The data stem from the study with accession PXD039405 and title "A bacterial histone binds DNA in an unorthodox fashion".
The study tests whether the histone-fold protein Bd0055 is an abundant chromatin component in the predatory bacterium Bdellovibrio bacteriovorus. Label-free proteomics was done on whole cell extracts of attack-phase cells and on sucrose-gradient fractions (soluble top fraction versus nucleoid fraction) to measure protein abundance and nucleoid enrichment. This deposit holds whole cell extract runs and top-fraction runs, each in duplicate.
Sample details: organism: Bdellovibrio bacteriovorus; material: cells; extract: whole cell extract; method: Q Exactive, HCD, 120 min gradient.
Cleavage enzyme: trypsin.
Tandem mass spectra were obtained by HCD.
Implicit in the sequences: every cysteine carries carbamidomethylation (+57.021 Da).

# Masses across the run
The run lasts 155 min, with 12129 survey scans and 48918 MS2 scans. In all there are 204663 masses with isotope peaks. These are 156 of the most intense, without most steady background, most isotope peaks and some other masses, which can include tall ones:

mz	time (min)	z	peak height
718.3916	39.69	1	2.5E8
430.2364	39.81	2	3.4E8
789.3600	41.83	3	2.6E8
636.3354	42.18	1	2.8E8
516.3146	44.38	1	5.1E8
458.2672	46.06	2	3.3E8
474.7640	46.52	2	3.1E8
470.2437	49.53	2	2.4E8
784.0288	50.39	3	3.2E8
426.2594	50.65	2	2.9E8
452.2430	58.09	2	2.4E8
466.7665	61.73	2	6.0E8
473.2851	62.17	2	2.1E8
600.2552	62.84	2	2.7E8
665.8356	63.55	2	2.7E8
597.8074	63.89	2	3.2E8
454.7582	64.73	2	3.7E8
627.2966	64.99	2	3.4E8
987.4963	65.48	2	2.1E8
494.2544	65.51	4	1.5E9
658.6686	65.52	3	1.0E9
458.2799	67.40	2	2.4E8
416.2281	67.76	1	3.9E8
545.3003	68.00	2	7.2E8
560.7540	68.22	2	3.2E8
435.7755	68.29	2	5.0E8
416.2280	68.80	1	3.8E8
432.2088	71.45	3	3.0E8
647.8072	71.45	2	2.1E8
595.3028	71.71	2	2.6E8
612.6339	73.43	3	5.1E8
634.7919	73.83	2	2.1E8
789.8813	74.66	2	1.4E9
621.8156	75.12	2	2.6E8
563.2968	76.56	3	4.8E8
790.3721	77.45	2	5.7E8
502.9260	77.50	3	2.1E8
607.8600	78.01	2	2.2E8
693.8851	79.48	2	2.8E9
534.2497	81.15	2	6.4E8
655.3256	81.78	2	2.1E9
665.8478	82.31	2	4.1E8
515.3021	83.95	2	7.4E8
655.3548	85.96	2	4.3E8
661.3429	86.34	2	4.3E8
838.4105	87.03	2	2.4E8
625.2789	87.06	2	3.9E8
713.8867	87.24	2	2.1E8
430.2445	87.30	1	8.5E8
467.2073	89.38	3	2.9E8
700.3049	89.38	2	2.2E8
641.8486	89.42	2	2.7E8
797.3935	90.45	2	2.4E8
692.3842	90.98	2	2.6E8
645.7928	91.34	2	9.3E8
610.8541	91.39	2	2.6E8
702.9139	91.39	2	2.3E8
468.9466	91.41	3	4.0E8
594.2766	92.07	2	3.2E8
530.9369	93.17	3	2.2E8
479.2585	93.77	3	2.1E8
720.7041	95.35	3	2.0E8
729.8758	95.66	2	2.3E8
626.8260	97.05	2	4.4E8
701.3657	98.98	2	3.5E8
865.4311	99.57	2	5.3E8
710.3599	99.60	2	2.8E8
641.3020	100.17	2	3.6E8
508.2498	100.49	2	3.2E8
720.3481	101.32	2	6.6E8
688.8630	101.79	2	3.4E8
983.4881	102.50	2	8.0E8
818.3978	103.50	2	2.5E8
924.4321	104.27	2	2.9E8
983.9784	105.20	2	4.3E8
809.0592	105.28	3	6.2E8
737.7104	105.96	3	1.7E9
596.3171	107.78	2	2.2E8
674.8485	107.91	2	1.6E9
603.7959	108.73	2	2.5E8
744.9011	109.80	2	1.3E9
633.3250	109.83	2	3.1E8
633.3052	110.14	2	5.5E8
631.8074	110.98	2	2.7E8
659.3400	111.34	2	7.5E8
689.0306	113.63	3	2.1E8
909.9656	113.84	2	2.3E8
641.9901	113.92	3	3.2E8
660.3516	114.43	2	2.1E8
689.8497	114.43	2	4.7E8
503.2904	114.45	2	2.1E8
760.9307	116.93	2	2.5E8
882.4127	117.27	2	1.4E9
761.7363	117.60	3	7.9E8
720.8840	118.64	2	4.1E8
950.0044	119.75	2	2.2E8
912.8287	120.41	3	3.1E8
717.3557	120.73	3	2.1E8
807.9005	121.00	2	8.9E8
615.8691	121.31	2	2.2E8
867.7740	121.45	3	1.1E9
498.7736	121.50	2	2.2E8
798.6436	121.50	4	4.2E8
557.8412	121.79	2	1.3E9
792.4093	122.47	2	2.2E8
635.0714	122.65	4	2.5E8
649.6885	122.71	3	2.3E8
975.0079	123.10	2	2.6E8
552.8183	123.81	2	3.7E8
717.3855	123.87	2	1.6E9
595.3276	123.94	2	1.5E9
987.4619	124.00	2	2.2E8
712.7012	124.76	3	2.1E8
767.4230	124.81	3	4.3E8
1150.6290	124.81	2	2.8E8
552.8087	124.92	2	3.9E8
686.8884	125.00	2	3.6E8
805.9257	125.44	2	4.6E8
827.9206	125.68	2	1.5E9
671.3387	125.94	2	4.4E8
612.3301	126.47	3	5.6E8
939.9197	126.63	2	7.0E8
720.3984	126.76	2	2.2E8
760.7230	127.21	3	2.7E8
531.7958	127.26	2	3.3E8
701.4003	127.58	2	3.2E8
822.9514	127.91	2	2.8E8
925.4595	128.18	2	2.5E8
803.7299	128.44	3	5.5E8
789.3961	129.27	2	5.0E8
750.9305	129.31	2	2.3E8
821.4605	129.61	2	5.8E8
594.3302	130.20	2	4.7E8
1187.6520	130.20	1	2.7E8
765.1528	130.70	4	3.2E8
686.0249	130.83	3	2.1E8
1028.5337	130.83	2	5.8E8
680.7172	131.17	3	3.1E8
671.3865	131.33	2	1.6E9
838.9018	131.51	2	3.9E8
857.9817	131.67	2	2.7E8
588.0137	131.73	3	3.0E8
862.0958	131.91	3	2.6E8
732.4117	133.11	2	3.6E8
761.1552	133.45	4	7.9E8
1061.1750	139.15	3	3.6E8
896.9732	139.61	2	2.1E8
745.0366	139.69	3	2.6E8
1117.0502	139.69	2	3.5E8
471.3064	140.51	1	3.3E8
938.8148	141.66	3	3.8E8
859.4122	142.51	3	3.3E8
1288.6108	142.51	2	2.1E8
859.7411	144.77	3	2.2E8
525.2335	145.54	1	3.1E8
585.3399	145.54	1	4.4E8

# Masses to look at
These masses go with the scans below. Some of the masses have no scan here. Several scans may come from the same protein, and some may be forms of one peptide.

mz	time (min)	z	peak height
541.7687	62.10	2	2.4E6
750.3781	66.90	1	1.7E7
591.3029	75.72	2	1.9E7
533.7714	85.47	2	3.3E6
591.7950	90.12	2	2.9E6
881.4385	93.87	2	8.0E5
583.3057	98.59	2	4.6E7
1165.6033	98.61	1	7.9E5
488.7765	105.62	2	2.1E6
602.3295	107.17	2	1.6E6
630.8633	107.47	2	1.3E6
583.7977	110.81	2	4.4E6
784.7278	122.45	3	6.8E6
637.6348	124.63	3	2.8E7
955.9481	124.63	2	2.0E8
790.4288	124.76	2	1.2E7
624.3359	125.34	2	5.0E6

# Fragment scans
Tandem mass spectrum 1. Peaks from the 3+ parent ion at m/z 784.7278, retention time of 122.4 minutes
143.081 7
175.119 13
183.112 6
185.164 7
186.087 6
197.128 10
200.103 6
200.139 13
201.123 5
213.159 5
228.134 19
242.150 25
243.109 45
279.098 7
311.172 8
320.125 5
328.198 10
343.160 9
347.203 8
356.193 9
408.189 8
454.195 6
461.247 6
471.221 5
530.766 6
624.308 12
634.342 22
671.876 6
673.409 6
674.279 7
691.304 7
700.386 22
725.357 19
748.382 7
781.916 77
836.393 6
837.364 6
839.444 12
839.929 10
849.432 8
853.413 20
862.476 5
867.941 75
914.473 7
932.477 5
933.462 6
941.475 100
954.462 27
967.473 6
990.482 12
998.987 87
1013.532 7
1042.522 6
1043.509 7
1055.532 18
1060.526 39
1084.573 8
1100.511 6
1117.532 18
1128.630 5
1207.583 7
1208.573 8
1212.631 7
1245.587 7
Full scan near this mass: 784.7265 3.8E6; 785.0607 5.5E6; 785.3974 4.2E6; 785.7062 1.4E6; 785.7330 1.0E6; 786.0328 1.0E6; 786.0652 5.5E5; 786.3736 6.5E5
Annotated peaks: 175.119 = y(1) +R; 347.203 = y(3) +TA; 673.409 = y(6) +GRL; 671.876 = y(12)²⁺; 700.386 = y(13)²⁺ +G; 781.916 = y(14)²⁺ +Y; 867.941 = y(16)²⁺ +GD; 941.475 = y(17)²⁺ +F; 998.987 = y(18)²⁺ +D; 1055.532 = y(19)²⁺ +L; 243.109 = b(3) +GAN; 356.193 = b(4) +L; 471.221 = b(5) +D; 914.473 = y(8)-NH3; 1013.532 = y(9)-NH3; 1084.573 = y(10)-NH3; 1212.631 = y(11)-NH3; 932.477 = y(17)-H2O²⁺; 990.482 = y(18)-NH3²⁺; 454.195 = b(5)-NH3; 328.198 = a(4); 186.087 = int. AN; 200.103 = int. QA; 200.139 = int. NL-CO; 228.134 = int. NL; 242.150 = int. LQ; 320.125 = int. DFG; 343.160 = int. NLD
Proposed sequence: GANLDFGDYGLQAVEEGRLTAR [99%]
Protein: Large ribosomal subunit protein uL16 (rplP, Q6MJ21)
Likely co-fragmented peptide: YDANNIYLAAQYTQTYNATR (3+), giving 279.098 = b(2); 461.247 = y(4); 624.308 = y(5); 691.304 = b(6); 725.357 = y(6); 853.413 = y(7); 954.462 = y(8); 1117.532 = y(9); 1245.587 = y(10)

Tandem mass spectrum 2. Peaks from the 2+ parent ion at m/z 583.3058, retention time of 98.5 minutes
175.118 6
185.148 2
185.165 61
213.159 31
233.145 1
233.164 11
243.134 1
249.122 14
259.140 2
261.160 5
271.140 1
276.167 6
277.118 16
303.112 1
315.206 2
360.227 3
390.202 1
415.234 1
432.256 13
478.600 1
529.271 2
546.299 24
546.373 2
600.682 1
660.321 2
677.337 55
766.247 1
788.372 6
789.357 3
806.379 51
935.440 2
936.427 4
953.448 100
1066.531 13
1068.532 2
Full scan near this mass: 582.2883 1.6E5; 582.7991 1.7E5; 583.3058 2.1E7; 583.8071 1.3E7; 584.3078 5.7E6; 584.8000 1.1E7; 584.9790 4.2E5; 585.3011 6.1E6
Annotated peaks: 175.118 = y(1) +R; 276.167 = y(2) +T; 432.256 = y(4) +GV; 546.299 = y(5) +N; 677.337 = y(6) +M; 806.379 = y(7) +E; 953.448 = y(8) +F; 1066.531 = y(9) +L; 213.159 = b(2) +VL; 360.227 = b(3) +F; 259.140 = y(2)-NH3; 529.271 = y(5)-NH3; 788.372 = y(7)-H2O; 789.357 = y(7)-NH3; 935.440 = y(8)-H2O; 936.427 = y(8)-NH3; 185.165 = a(2); 233.164 = int. LF-CO; 249.122 = int. FE-CO; 261.160 = int. LF; 271.140 = int. NGV; 277.118 = int. FE; 303.112 = int. MNG; 390.202 = int. LFE
Proposed sequence: VLFEMNGVTR [99%]
Protein: Large ribosomal subunit protein uL16 (rplP, Q6MJ21)

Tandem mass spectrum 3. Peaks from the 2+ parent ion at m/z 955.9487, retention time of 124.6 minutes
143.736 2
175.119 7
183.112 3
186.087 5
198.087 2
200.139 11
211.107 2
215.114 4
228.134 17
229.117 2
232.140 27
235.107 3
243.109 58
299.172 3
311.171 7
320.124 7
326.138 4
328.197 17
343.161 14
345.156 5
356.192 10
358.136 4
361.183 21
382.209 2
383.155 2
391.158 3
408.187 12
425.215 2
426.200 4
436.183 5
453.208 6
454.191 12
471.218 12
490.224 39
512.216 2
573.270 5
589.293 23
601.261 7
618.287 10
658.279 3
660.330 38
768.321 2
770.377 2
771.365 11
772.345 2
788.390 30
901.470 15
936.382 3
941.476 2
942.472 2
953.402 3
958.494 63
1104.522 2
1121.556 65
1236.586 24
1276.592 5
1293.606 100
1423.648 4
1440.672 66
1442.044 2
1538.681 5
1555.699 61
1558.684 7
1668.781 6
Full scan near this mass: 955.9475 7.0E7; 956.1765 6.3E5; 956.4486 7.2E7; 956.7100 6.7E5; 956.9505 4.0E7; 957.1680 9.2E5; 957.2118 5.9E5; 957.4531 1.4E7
Against scan 1, this peptide measures about 441.28 Da lighter. Shared peaks include scan 1's b(3), b(4), b(5) and y(1).
Annotated peaks: 175.119 = y(1) +R; 232.140 = y(2) +G; 361.183 = y(3) +E; 490.224 = y(4) +E; 589.293 = y(5) +V; 660.330 = y(6) +A; 788.390 = y(7) +Q; 901.470 = y(8) +L; 958.494 = y(9) +G; 1121.556 = y(10) +Y; 1236.586 = y(11) +D; 1293.606 = y(12) +G; 1440.672 = y(13) +F; 1555.699 = y(14) +D; 1668.781 = y(15) +L; 243.109 = b(3) +GAN; 356.192 = b(4) +L; 471.218 = b(5) +D; 618.287 = b(6) +F; 953.402 = b(9) +GDY; 770.377 = y(7)-H2O; 771.365 = y(7)-NH3; 941.476 = y(9)-NH3; 1104.522 = y(10)-NH3; 1423.648 = y(13)-NH3; 1538.681 = y(14)-NH3; 453.208 = b(5)-H2O; 454.191 = b(5)-NH3; 601.261 = b(6)-NH3; 658.279 = b(7)-NH3; 215.114 = a(3); 328.197 = a(4); 186.087 = int. AN; 200.139 = int. NL-CO; 228.134 = int. NL; 229.117 = int. LD; 299.172 = int. ANL; 320.124 = int. DFG; 343.161 = int. NLD; 942.472 = y(9)-NH3 isotope
Proposed sequence: GANLDFGDYGLQAVEEGR [99%]
Protein: Large ribosomal subunit protein uL16 (rplP, Q6MJ21)

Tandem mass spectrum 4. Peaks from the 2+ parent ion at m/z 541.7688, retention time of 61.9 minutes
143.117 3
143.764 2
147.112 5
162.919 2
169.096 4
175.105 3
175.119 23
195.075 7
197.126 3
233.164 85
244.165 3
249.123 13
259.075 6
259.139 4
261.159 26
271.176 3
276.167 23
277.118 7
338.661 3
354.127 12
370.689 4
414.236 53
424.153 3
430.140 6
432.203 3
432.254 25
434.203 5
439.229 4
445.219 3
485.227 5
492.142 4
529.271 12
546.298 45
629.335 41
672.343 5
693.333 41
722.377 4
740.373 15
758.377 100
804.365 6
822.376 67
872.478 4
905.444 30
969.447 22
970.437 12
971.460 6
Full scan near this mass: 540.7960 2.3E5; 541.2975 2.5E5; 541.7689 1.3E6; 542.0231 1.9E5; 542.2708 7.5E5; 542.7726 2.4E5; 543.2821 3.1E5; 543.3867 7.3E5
Relative to scan 2, this peptide measures about 83.07 Da lighter. Recurring here: scan 2's y(1), y(2), y(4) and y(5).
Annotated peaks: 175.119 = y(1) +R; 276.167 = y(2) +T; 432.254 = y(4) +GV; 546.298 = y(5) +N; 693.333 = y(6) +M[Oxidation]; 822.376 = y(7) +E; 969.447 = y(8) +F; 485.227 = y(8)²⁺; 261.159 = b(2) +LF; 259.139 = y(2)-NH3; 529.271 = y(5)-NH3; 629.335 = y(6)-CH4SO; 338.661 = y(6)-NH3²⁺; 758.377 = y(7)-CH4SO; 804.365 = y(7)-H2O; 905.444 = y(8)-CH4SO; 233.164 = a(2); 249.123 = int. FE-CO; 277.118 = int. FE; 424.153 = int. FEM[Oxidation]
Proposed sequence: LFEM[Oxidation]NGVTR [99%]
Protein: Large ribosomal subunit protein uL16 (rplP, Q6MJ21)

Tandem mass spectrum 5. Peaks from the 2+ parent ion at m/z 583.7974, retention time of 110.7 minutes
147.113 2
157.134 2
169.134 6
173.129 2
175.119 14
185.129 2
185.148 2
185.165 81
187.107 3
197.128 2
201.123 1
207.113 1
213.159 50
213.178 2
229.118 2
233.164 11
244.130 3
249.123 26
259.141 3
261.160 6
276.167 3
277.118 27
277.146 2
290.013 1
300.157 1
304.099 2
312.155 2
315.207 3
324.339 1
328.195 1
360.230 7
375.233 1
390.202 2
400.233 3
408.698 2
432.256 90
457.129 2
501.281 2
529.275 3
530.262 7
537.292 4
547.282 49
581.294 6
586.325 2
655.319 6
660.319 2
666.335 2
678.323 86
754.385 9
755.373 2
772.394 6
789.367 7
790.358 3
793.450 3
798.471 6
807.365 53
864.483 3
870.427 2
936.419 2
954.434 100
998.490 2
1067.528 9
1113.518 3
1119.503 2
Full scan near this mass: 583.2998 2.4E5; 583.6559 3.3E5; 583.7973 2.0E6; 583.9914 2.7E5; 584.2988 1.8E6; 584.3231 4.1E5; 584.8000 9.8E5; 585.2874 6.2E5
Relative to scan 2, the neutral mass is about 0.98 Da heavier. Recurring here: scan 2's b(2), b(3), y(1), y(2) and y(4). Shifted by that mass: that scan's y(5) to 547.282, y(6) to 678.323, y(7) to 807.365, y(8) to 954.434.
Annotated peaks: 175.119 = y(1) +R; 276.167 = y(2) +T; 375.233 = y(3) +V; 432.256 = y(4) +G; 547.282 = y(5) +N[Deamidated]; 678.323 = y(6) +M; 807.365 = y(7) +E; 954.434 = y(8) +F; 213.159 = b(2) +VL; 360.230 = b(3) +F; 259.141 = y(2)-NH3; 529.275 = y(5)-H2O; 530.262 = y(5)-NH3; 660.319 = y(6)-H2O; 936.419 = y(8)-H2O; 185.165 = a(2); 173.129 = int. VT-CO; 201.123 = int. VT; 233.164 = int. LF-CO; 249.123 = int. FE-CO; 261.160 = int. LF; 277.118 = int. FE; 390.202 = int. LFE
Proposed sequence: VLFEMN[Deamidated]GVTR [99%]
Protein: Large ribosomal subunit protein uL16 (rplP, Q6MJ21)

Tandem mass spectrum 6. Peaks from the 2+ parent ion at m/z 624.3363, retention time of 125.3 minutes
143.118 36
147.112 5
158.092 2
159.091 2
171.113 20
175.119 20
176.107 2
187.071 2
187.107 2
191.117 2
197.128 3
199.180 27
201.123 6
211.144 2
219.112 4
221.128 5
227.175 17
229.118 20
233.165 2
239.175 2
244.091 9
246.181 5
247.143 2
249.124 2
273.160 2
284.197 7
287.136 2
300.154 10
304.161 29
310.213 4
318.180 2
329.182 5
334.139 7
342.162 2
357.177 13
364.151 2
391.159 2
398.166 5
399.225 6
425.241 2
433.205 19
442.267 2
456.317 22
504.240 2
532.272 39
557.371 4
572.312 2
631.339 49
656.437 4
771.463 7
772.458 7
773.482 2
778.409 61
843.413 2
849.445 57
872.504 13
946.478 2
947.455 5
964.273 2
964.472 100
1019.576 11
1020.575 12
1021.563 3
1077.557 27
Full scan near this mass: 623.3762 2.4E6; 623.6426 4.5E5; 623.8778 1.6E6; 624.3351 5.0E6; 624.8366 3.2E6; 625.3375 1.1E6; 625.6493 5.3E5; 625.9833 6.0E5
Annotated peaks: 175.119 = y(1) +R; 304.161 = y(2) +E; 433.205 = y(3) +E; 532.272 = y(4) +V; 631.339 = y(5) +V; 778.409 = y(6) +F; 849.445 = y(7) +A; 964.472 = y(8) +D; 1077.557 = y(9) +I; 171.113 = b(2) +GL; 284.197 = b(3) +I; 399.225 = b(4) +D; 158.092 = y(1)-NH3; 287.136 = y(2)-NH3; 947.455 = y(8)-NH3; 143.118 = a(2); 187.071 = int. DA; 191.117 = int. AF-CO; 199.180 = int. LI-CO; 201.123 = int. ID-CO; 219.112 = int. AF; 227.175 = int. LI; 229.118 = int. ID; 247.143 = int. FV; 300.154 = int. IDA; 318.180 = int. AFV; 334.139 = int. DAF
Proposed sequence: GLIDAFVVEER [99%]
Protein: Amino acid ABC transporter, periplasmic (Bd1987, Q6MLM0)

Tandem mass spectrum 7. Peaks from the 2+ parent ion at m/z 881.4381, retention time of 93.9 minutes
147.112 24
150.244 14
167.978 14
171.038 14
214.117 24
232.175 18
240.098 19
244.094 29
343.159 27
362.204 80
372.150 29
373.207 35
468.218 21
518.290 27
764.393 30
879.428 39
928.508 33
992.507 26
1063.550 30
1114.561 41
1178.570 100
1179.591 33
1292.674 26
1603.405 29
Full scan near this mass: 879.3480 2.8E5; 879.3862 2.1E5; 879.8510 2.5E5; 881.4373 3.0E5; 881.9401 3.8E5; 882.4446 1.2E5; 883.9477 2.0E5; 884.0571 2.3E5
Annotated peaks: 147.112 = y(1) +K; 362.204 = y(3) +NT; 518.290 = y(5) +GV; 764.393 = y(7) +VM[Oxidation]; 879.428 = y(8) +D; 992.507 = y(9) +L; 1063.550 = y(10) +A; 1178.570 = y(11) +D; 214.117 = b(2) +VN; 343.159 = b(3) +E; 928.508 = y(9)-CH4SO; 244.094 = int. NE; 372.150 = int. NEQ
Proposed sequence: VNEQIDALDVM[Oxidation]GVNTK [99%]
Protein: ABC-type organic solvent resistance transport system permease protein (Bd3123, Q6MIN1)

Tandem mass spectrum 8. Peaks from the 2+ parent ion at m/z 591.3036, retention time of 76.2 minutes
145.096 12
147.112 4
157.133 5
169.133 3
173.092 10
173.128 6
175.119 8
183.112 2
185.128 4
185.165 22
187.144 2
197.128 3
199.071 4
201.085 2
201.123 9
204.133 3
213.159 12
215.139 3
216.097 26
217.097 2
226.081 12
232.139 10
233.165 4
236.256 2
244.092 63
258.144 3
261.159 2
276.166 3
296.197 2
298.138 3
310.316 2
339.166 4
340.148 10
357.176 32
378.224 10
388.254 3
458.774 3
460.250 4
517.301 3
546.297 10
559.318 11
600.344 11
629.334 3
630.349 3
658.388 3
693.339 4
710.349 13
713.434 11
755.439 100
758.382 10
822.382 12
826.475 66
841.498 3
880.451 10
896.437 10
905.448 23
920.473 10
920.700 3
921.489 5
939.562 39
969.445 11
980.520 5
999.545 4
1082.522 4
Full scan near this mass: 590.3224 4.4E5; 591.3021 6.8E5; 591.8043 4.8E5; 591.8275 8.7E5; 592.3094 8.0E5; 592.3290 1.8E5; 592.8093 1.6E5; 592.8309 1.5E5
Against scan 2, this peptide measures about 16.00 Da heavier. Recurring here: scan 2's b(2), y(1), y(2) and y(5). Moved by the same mass: scan 2's y(6) to 693.339, y(7) to 822.382, y(8) to 969.445, y(9) to 1082.522.
Annotated peaks: 175.119 = y(1) +R; 276.166 = y(2) +T; 546.297 = y(5) +NGV; 693.339 = y(6) +M[Oxidation]; 822.382 = y(7) +E; 969.445 = y(8) +F; 1082.522 = y(9) +L; 213.159 = b(2) +VL; 629.334 = y(6)-CH4SO; 758.382 = y(7)-CH4SO; 905.448 = y(8)-CH4SO; 185.165 = a(2)
Proposed sequence: VLFEM[Oxidation]NGVTR [90%]
Protein: Large ribosomal subunit protein uL16 (rplP, Q6MJ21)
Likely co-fragmented peptide: NEIAPVVVEGR (2+), giving 232.139 = y(2); 244.092 = b(2); 357.176 = b(3); 460.250 = y(4); 559.318 = y(5); 658.388 = y(6); 755.439 = y(7); 826.475 = y(8); 939.562 = y(9)

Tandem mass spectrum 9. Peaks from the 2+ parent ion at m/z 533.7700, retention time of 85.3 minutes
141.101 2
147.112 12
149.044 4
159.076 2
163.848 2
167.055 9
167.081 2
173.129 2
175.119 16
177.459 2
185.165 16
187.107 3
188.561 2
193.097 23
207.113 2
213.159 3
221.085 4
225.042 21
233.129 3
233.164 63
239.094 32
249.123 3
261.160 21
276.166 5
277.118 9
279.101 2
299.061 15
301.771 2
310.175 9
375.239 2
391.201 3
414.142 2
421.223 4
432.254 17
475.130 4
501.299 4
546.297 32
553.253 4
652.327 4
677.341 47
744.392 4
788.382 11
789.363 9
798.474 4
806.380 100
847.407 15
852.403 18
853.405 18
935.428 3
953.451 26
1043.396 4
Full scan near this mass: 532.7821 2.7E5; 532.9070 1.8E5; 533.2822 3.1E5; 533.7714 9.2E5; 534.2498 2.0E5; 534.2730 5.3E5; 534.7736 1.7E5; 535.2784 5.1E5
Against scan 4, this peptide measures about 16.00 Da lighter. Shared peaks include that scan's b(2), y(1), y(2), y(4) and y(5). Moved by the same mass: scan 4's y(6) to 677.341, y(7) to 806.380, y(8) to 953.451.
Annotated peaks: 175.119 = y(1) +R; 276.166 = y(2) +T; 375.239 = y(3) +V; 432.254 = y(4) +G; 546.297 = y(5) +N; 677.341 = y(6) +M; 806.380 = y(7) +E; 953.451 = y(8) +F; 261.160 = b(2) +LF; 788.382 = y(7)-H2O; 789.363 = y(7)-NH3; 935.428 = y(8)-H2O; 233.164 = a(2); 249.123 = int. FE-CO; 277.118 = int. FE
Proposed sequence: LFEMNGVTR [99%]
Protein: Large ribosomal subunit protein uL16 (rplP, Q6MJ21)

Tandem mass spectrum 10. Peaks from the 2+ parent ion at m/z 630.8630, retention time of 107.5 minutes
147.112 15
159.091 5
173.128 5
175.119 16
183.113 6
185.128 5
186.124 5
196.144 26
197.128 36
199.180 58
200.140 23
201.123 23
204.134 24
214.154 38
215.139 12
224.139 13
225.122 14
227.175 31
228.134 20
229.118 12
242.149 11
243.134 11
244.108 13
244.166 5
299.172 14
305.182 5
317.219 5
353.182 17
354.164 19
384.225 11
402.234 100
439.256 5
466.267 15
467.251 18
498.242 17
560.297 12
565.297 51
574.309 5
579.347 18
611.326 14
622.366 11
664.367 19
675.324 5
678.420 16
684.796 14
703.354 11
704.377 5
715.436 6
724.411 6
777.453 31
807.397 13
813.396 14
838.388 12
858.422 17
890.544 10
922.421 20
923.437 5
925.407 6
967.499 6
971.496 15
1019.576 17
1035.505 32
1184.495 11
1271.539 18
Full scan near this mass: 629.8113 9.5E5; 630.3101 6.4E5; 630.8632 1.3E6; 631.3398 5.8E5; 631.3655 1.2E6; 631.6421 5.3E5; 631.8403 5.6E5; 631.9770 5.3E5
Annotated peaks: 147.112 = y(1) +K; 204.134 = y(2) +G; 305.182 = y(3) +T; 402.234 = y(4) +P; 565.297 = y(5) +Y; 664.367 = y(6) +V; 777.453 = y(7) +L; 890.544 = y(8) +I; 1019.576 = y(9) +E; 242.149 = b(2) +QI; 186.124 = y(2)-H2O; 384.225 = y(4)-H2O; 224.139 = b(2)-H2O; 225.122 = b(2)-NH3; 353.182 = b(3)-H2O; 354.164 = b(3)-NH3; 466.267 = b(4)-H2O; 467.251 = b(4)-NH3; 579.347 = b(5)-H2O; 678.420 = b(6)-H2O; 214.154 = a(2); 199.180 = int. IL-CO; 215.139 = int. IE-CO; 227.175 = int. IL; 243.134 = int. IE
Proposed sequence: QIEILVYPTGK [99%]
Protein: Amino acid ABC transporter, periplasmic (Bd1987, Q6MLM0)
Likely co-fragmented peptide: NLALLPSGSDSYDTFHR (3+), giving 175.119 = y(1); 228.134 = b(2); 299.172 = b(3); 560.297 = y(4); 675.324 = y(5); 838.388 = y(6); 1184.495 = y(10)

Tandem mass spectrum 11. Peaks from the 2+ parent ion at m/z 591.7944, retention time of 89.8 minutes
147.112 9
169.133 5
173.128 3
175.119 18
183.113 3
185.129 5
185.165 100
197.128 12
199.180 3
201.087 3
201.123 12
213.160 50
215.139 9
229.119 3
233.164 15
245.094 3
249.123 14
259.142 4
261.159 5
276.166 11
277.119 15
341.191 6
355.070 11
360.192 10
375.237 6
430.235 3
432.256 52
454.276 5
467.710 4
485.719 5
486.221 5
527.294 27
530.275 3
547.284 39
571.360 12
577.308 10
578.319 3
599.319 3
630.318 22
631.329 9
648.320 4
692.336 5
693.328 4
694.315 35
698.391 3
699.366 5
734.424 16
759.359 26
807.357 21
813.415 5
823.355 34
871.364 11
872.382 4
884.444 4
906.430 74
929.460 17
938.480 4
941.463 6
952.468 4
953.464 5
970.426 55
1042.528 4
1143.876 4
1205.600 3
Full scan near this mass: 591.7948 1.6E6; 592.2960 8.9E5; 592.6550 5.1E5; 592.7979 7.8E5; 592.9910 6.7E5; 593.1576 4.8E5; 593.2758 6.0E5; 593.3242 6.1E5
Compared with scan 8, this peptide measures about 0.98 Da heavier. Shared peaks include that scan's b(2), y(1) and y(2). Moved by the same mass: that scan's y(5) to 547.284, y(6) to 694.315, y(7) to 823.355, y(8) to 970.426.
Annotated peaks: 175.119 = y(1) +R; 276.166 = y(2) +T; 375.237 = y(3) +V; 432.256 = y(4) +G; 547.284 = y(5) +N[Deamidated]; 694.315 = y(6) +M[Oxidation]; 823.355 = y(7) +E; 970.426 = y(8) +F; 485.719 = y(8)²⁺; 213.160 = b(2) +VL; 259.142 = y(2)-NH3; 630.318 = y(6)-CH4SO; 759.359 = y(7)-CH4SO; 906.430 = y(8)-CH4SO; 185.165 = a(2); 173.128 = int. VT-CO; 183.113 = int. VT-H2O; 201.123 = int. VT; 233.164 = int. LF-CO; 249.123 = int. FE-CO; 261.159 = int. LF; 277.119 = int. FE; 486.221 = y(8)²⁺ isotope
Proposed sequence: VLFEM[Oxidation]N[Deamidated]GVTR [99%]
Protein: Large ribosomal subunit protein uL16 (rplP, Q6MJ21)

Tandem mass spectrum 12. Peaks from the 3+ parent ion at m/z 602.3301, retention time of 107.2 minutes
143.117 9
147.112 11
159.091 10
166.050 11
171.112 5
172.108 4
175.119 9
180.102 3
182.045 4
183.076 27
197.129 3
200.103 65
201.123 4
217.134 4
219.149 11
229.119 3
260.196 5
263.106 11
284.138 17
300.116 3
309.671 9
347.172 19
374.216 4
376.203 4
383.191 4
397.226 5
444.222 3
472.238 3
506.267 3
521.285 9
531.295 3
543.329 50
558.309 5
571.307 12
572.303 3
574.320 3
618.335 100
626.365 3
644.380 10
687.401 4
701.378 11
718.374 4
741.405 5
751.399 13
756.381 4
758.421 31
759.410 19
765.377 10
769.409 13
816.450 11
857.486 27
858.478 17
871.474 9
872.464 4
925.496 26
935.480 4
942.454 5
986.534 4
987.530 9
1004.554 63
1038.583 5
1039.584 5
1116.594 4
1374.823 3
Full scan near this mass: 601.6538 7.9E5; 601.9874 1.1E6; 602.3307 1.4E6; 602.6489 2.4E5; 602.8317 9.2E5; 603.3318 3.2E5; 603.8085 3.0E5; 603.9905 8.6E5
Annotated peaks: no ion series assigned
Proposed sequence: not identified

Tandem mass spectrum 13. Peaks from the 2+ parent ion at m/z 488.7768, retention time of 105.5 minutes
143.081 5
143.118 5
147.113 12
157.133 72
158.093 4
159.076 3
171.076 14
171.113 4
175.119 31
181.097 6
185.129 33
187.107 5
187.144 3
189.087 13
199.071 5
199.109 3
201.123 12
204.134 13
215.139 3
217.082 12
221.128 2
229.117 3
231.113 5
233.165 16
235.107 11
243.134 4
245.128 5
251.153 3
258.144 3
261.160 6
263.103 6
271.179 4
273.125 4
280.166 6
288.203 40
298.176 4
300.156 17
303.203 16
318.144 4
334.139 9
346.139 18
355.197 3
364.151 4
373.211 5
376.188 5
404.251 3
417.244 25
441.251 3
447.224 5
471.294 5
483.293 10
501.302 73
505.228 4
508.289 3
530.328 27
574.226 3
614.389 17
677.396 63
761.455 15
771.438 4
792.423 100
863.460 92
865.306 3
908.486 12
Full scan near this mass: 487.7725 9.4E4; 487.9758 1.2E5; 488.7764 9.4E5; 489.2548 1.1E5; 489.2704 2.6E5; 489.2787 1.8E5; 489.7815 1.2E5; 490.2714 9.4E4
Annotated peaks: 175.119 = y(1) +R; 288.203 = y(2) +I; 417.244 = y(3) +E; 530.328 = y(4) +I; 677.396 = y(5) +F; 792.423 = y(6) +D; 863.460 = y(7) +A; 185.129 = b(2) +IA; 300.156 = b(3) +D; 447.224 = b(4) +F; 158.093 = y(1)-NH3; 271.179 = y(2)-NH3; 157.133 = a(2); 215.139 = int. IE-CO; 233.165 = int. FI-CO; 235.107 = int. DF-CO; 243.134 = int. IE; 261.160 = int. FI; 263.103 = int. DF; 334.139 = int. ADF; 376.188 = int. DFI; 505.228 = int. DFIE
Proposed sequence: IADFIEIR [99%]
Protein: ABC-type organic solvent resistance transport system permease protein (Bd3123, Q6MIN1)

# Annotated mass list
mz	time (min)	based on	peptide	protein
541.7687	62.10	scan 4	LFEM[Oxidation]NGVTR	rplP
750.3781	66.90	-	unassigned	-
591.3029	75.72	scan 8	VLFEM[Oxidation]NGVTR	rplP
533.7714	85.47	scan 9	LFEMNGVTR	rplP
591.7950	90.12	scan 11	VLFEM[Oxidation]N[Deamidated]GVTR	rplP
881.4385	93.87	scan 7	VNEQIDALDVM[Oxidation]GVNTK	ABC-type organic solvent resistance transport system permease protein (Q6MIN1)
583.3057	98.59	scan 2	VLFEMNGVTR	rplP
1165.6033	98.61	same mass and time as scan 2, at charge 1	VLFEMNGVTR	rplP
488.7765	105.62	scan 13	IADFIEIR	ABC-type organic solvent resistance transport system permease protein (Q6MIN1)
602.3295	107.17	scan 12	unassigned	-
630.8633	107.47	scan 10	QIEILVYPTGK	Amino acid ABC transporter, periplasmic (Q6MLM0)
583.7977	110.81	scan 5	VLFEMN[Deamidated]GVTR	rplP
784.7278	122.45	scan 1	GANLDFGDYGLQAVEEGRLTAR	rplP
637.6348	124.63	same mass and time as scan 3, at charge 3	GANLDFGDYGLQAVEEGR	rplP
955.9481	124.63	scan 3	GANLDFGDYGLQAVEEGR	rplP
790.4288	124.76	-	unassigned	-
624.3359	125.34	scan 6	GLIDAFVVEER	Amino acid ABC transporter, periplasmic (Q6MLM0)

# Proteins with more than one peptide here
- Scans 1, 2, 3, 4, 5, 8, 9 and 11: 4 peptides of Large ribosomal subunit protein uL16 (rplP, Q6MJ21). These scans cover residues 24-45 and 102-111 of its 135 residues.
- Scans 6 and 10: 2 peptides of Amino acid ABC transporter, periplasmic (Bd1987, Q6MLM0). These scans cover residues 55-65 and 158-168 of its 237 residues.
- Scans 7 and 13: 2 peptides of ABC-type organic solvent resistance transport system permease protein (Bd3123, Q6MIN1). These scans cover residues 134-149 and 198-205 of its 275 residues.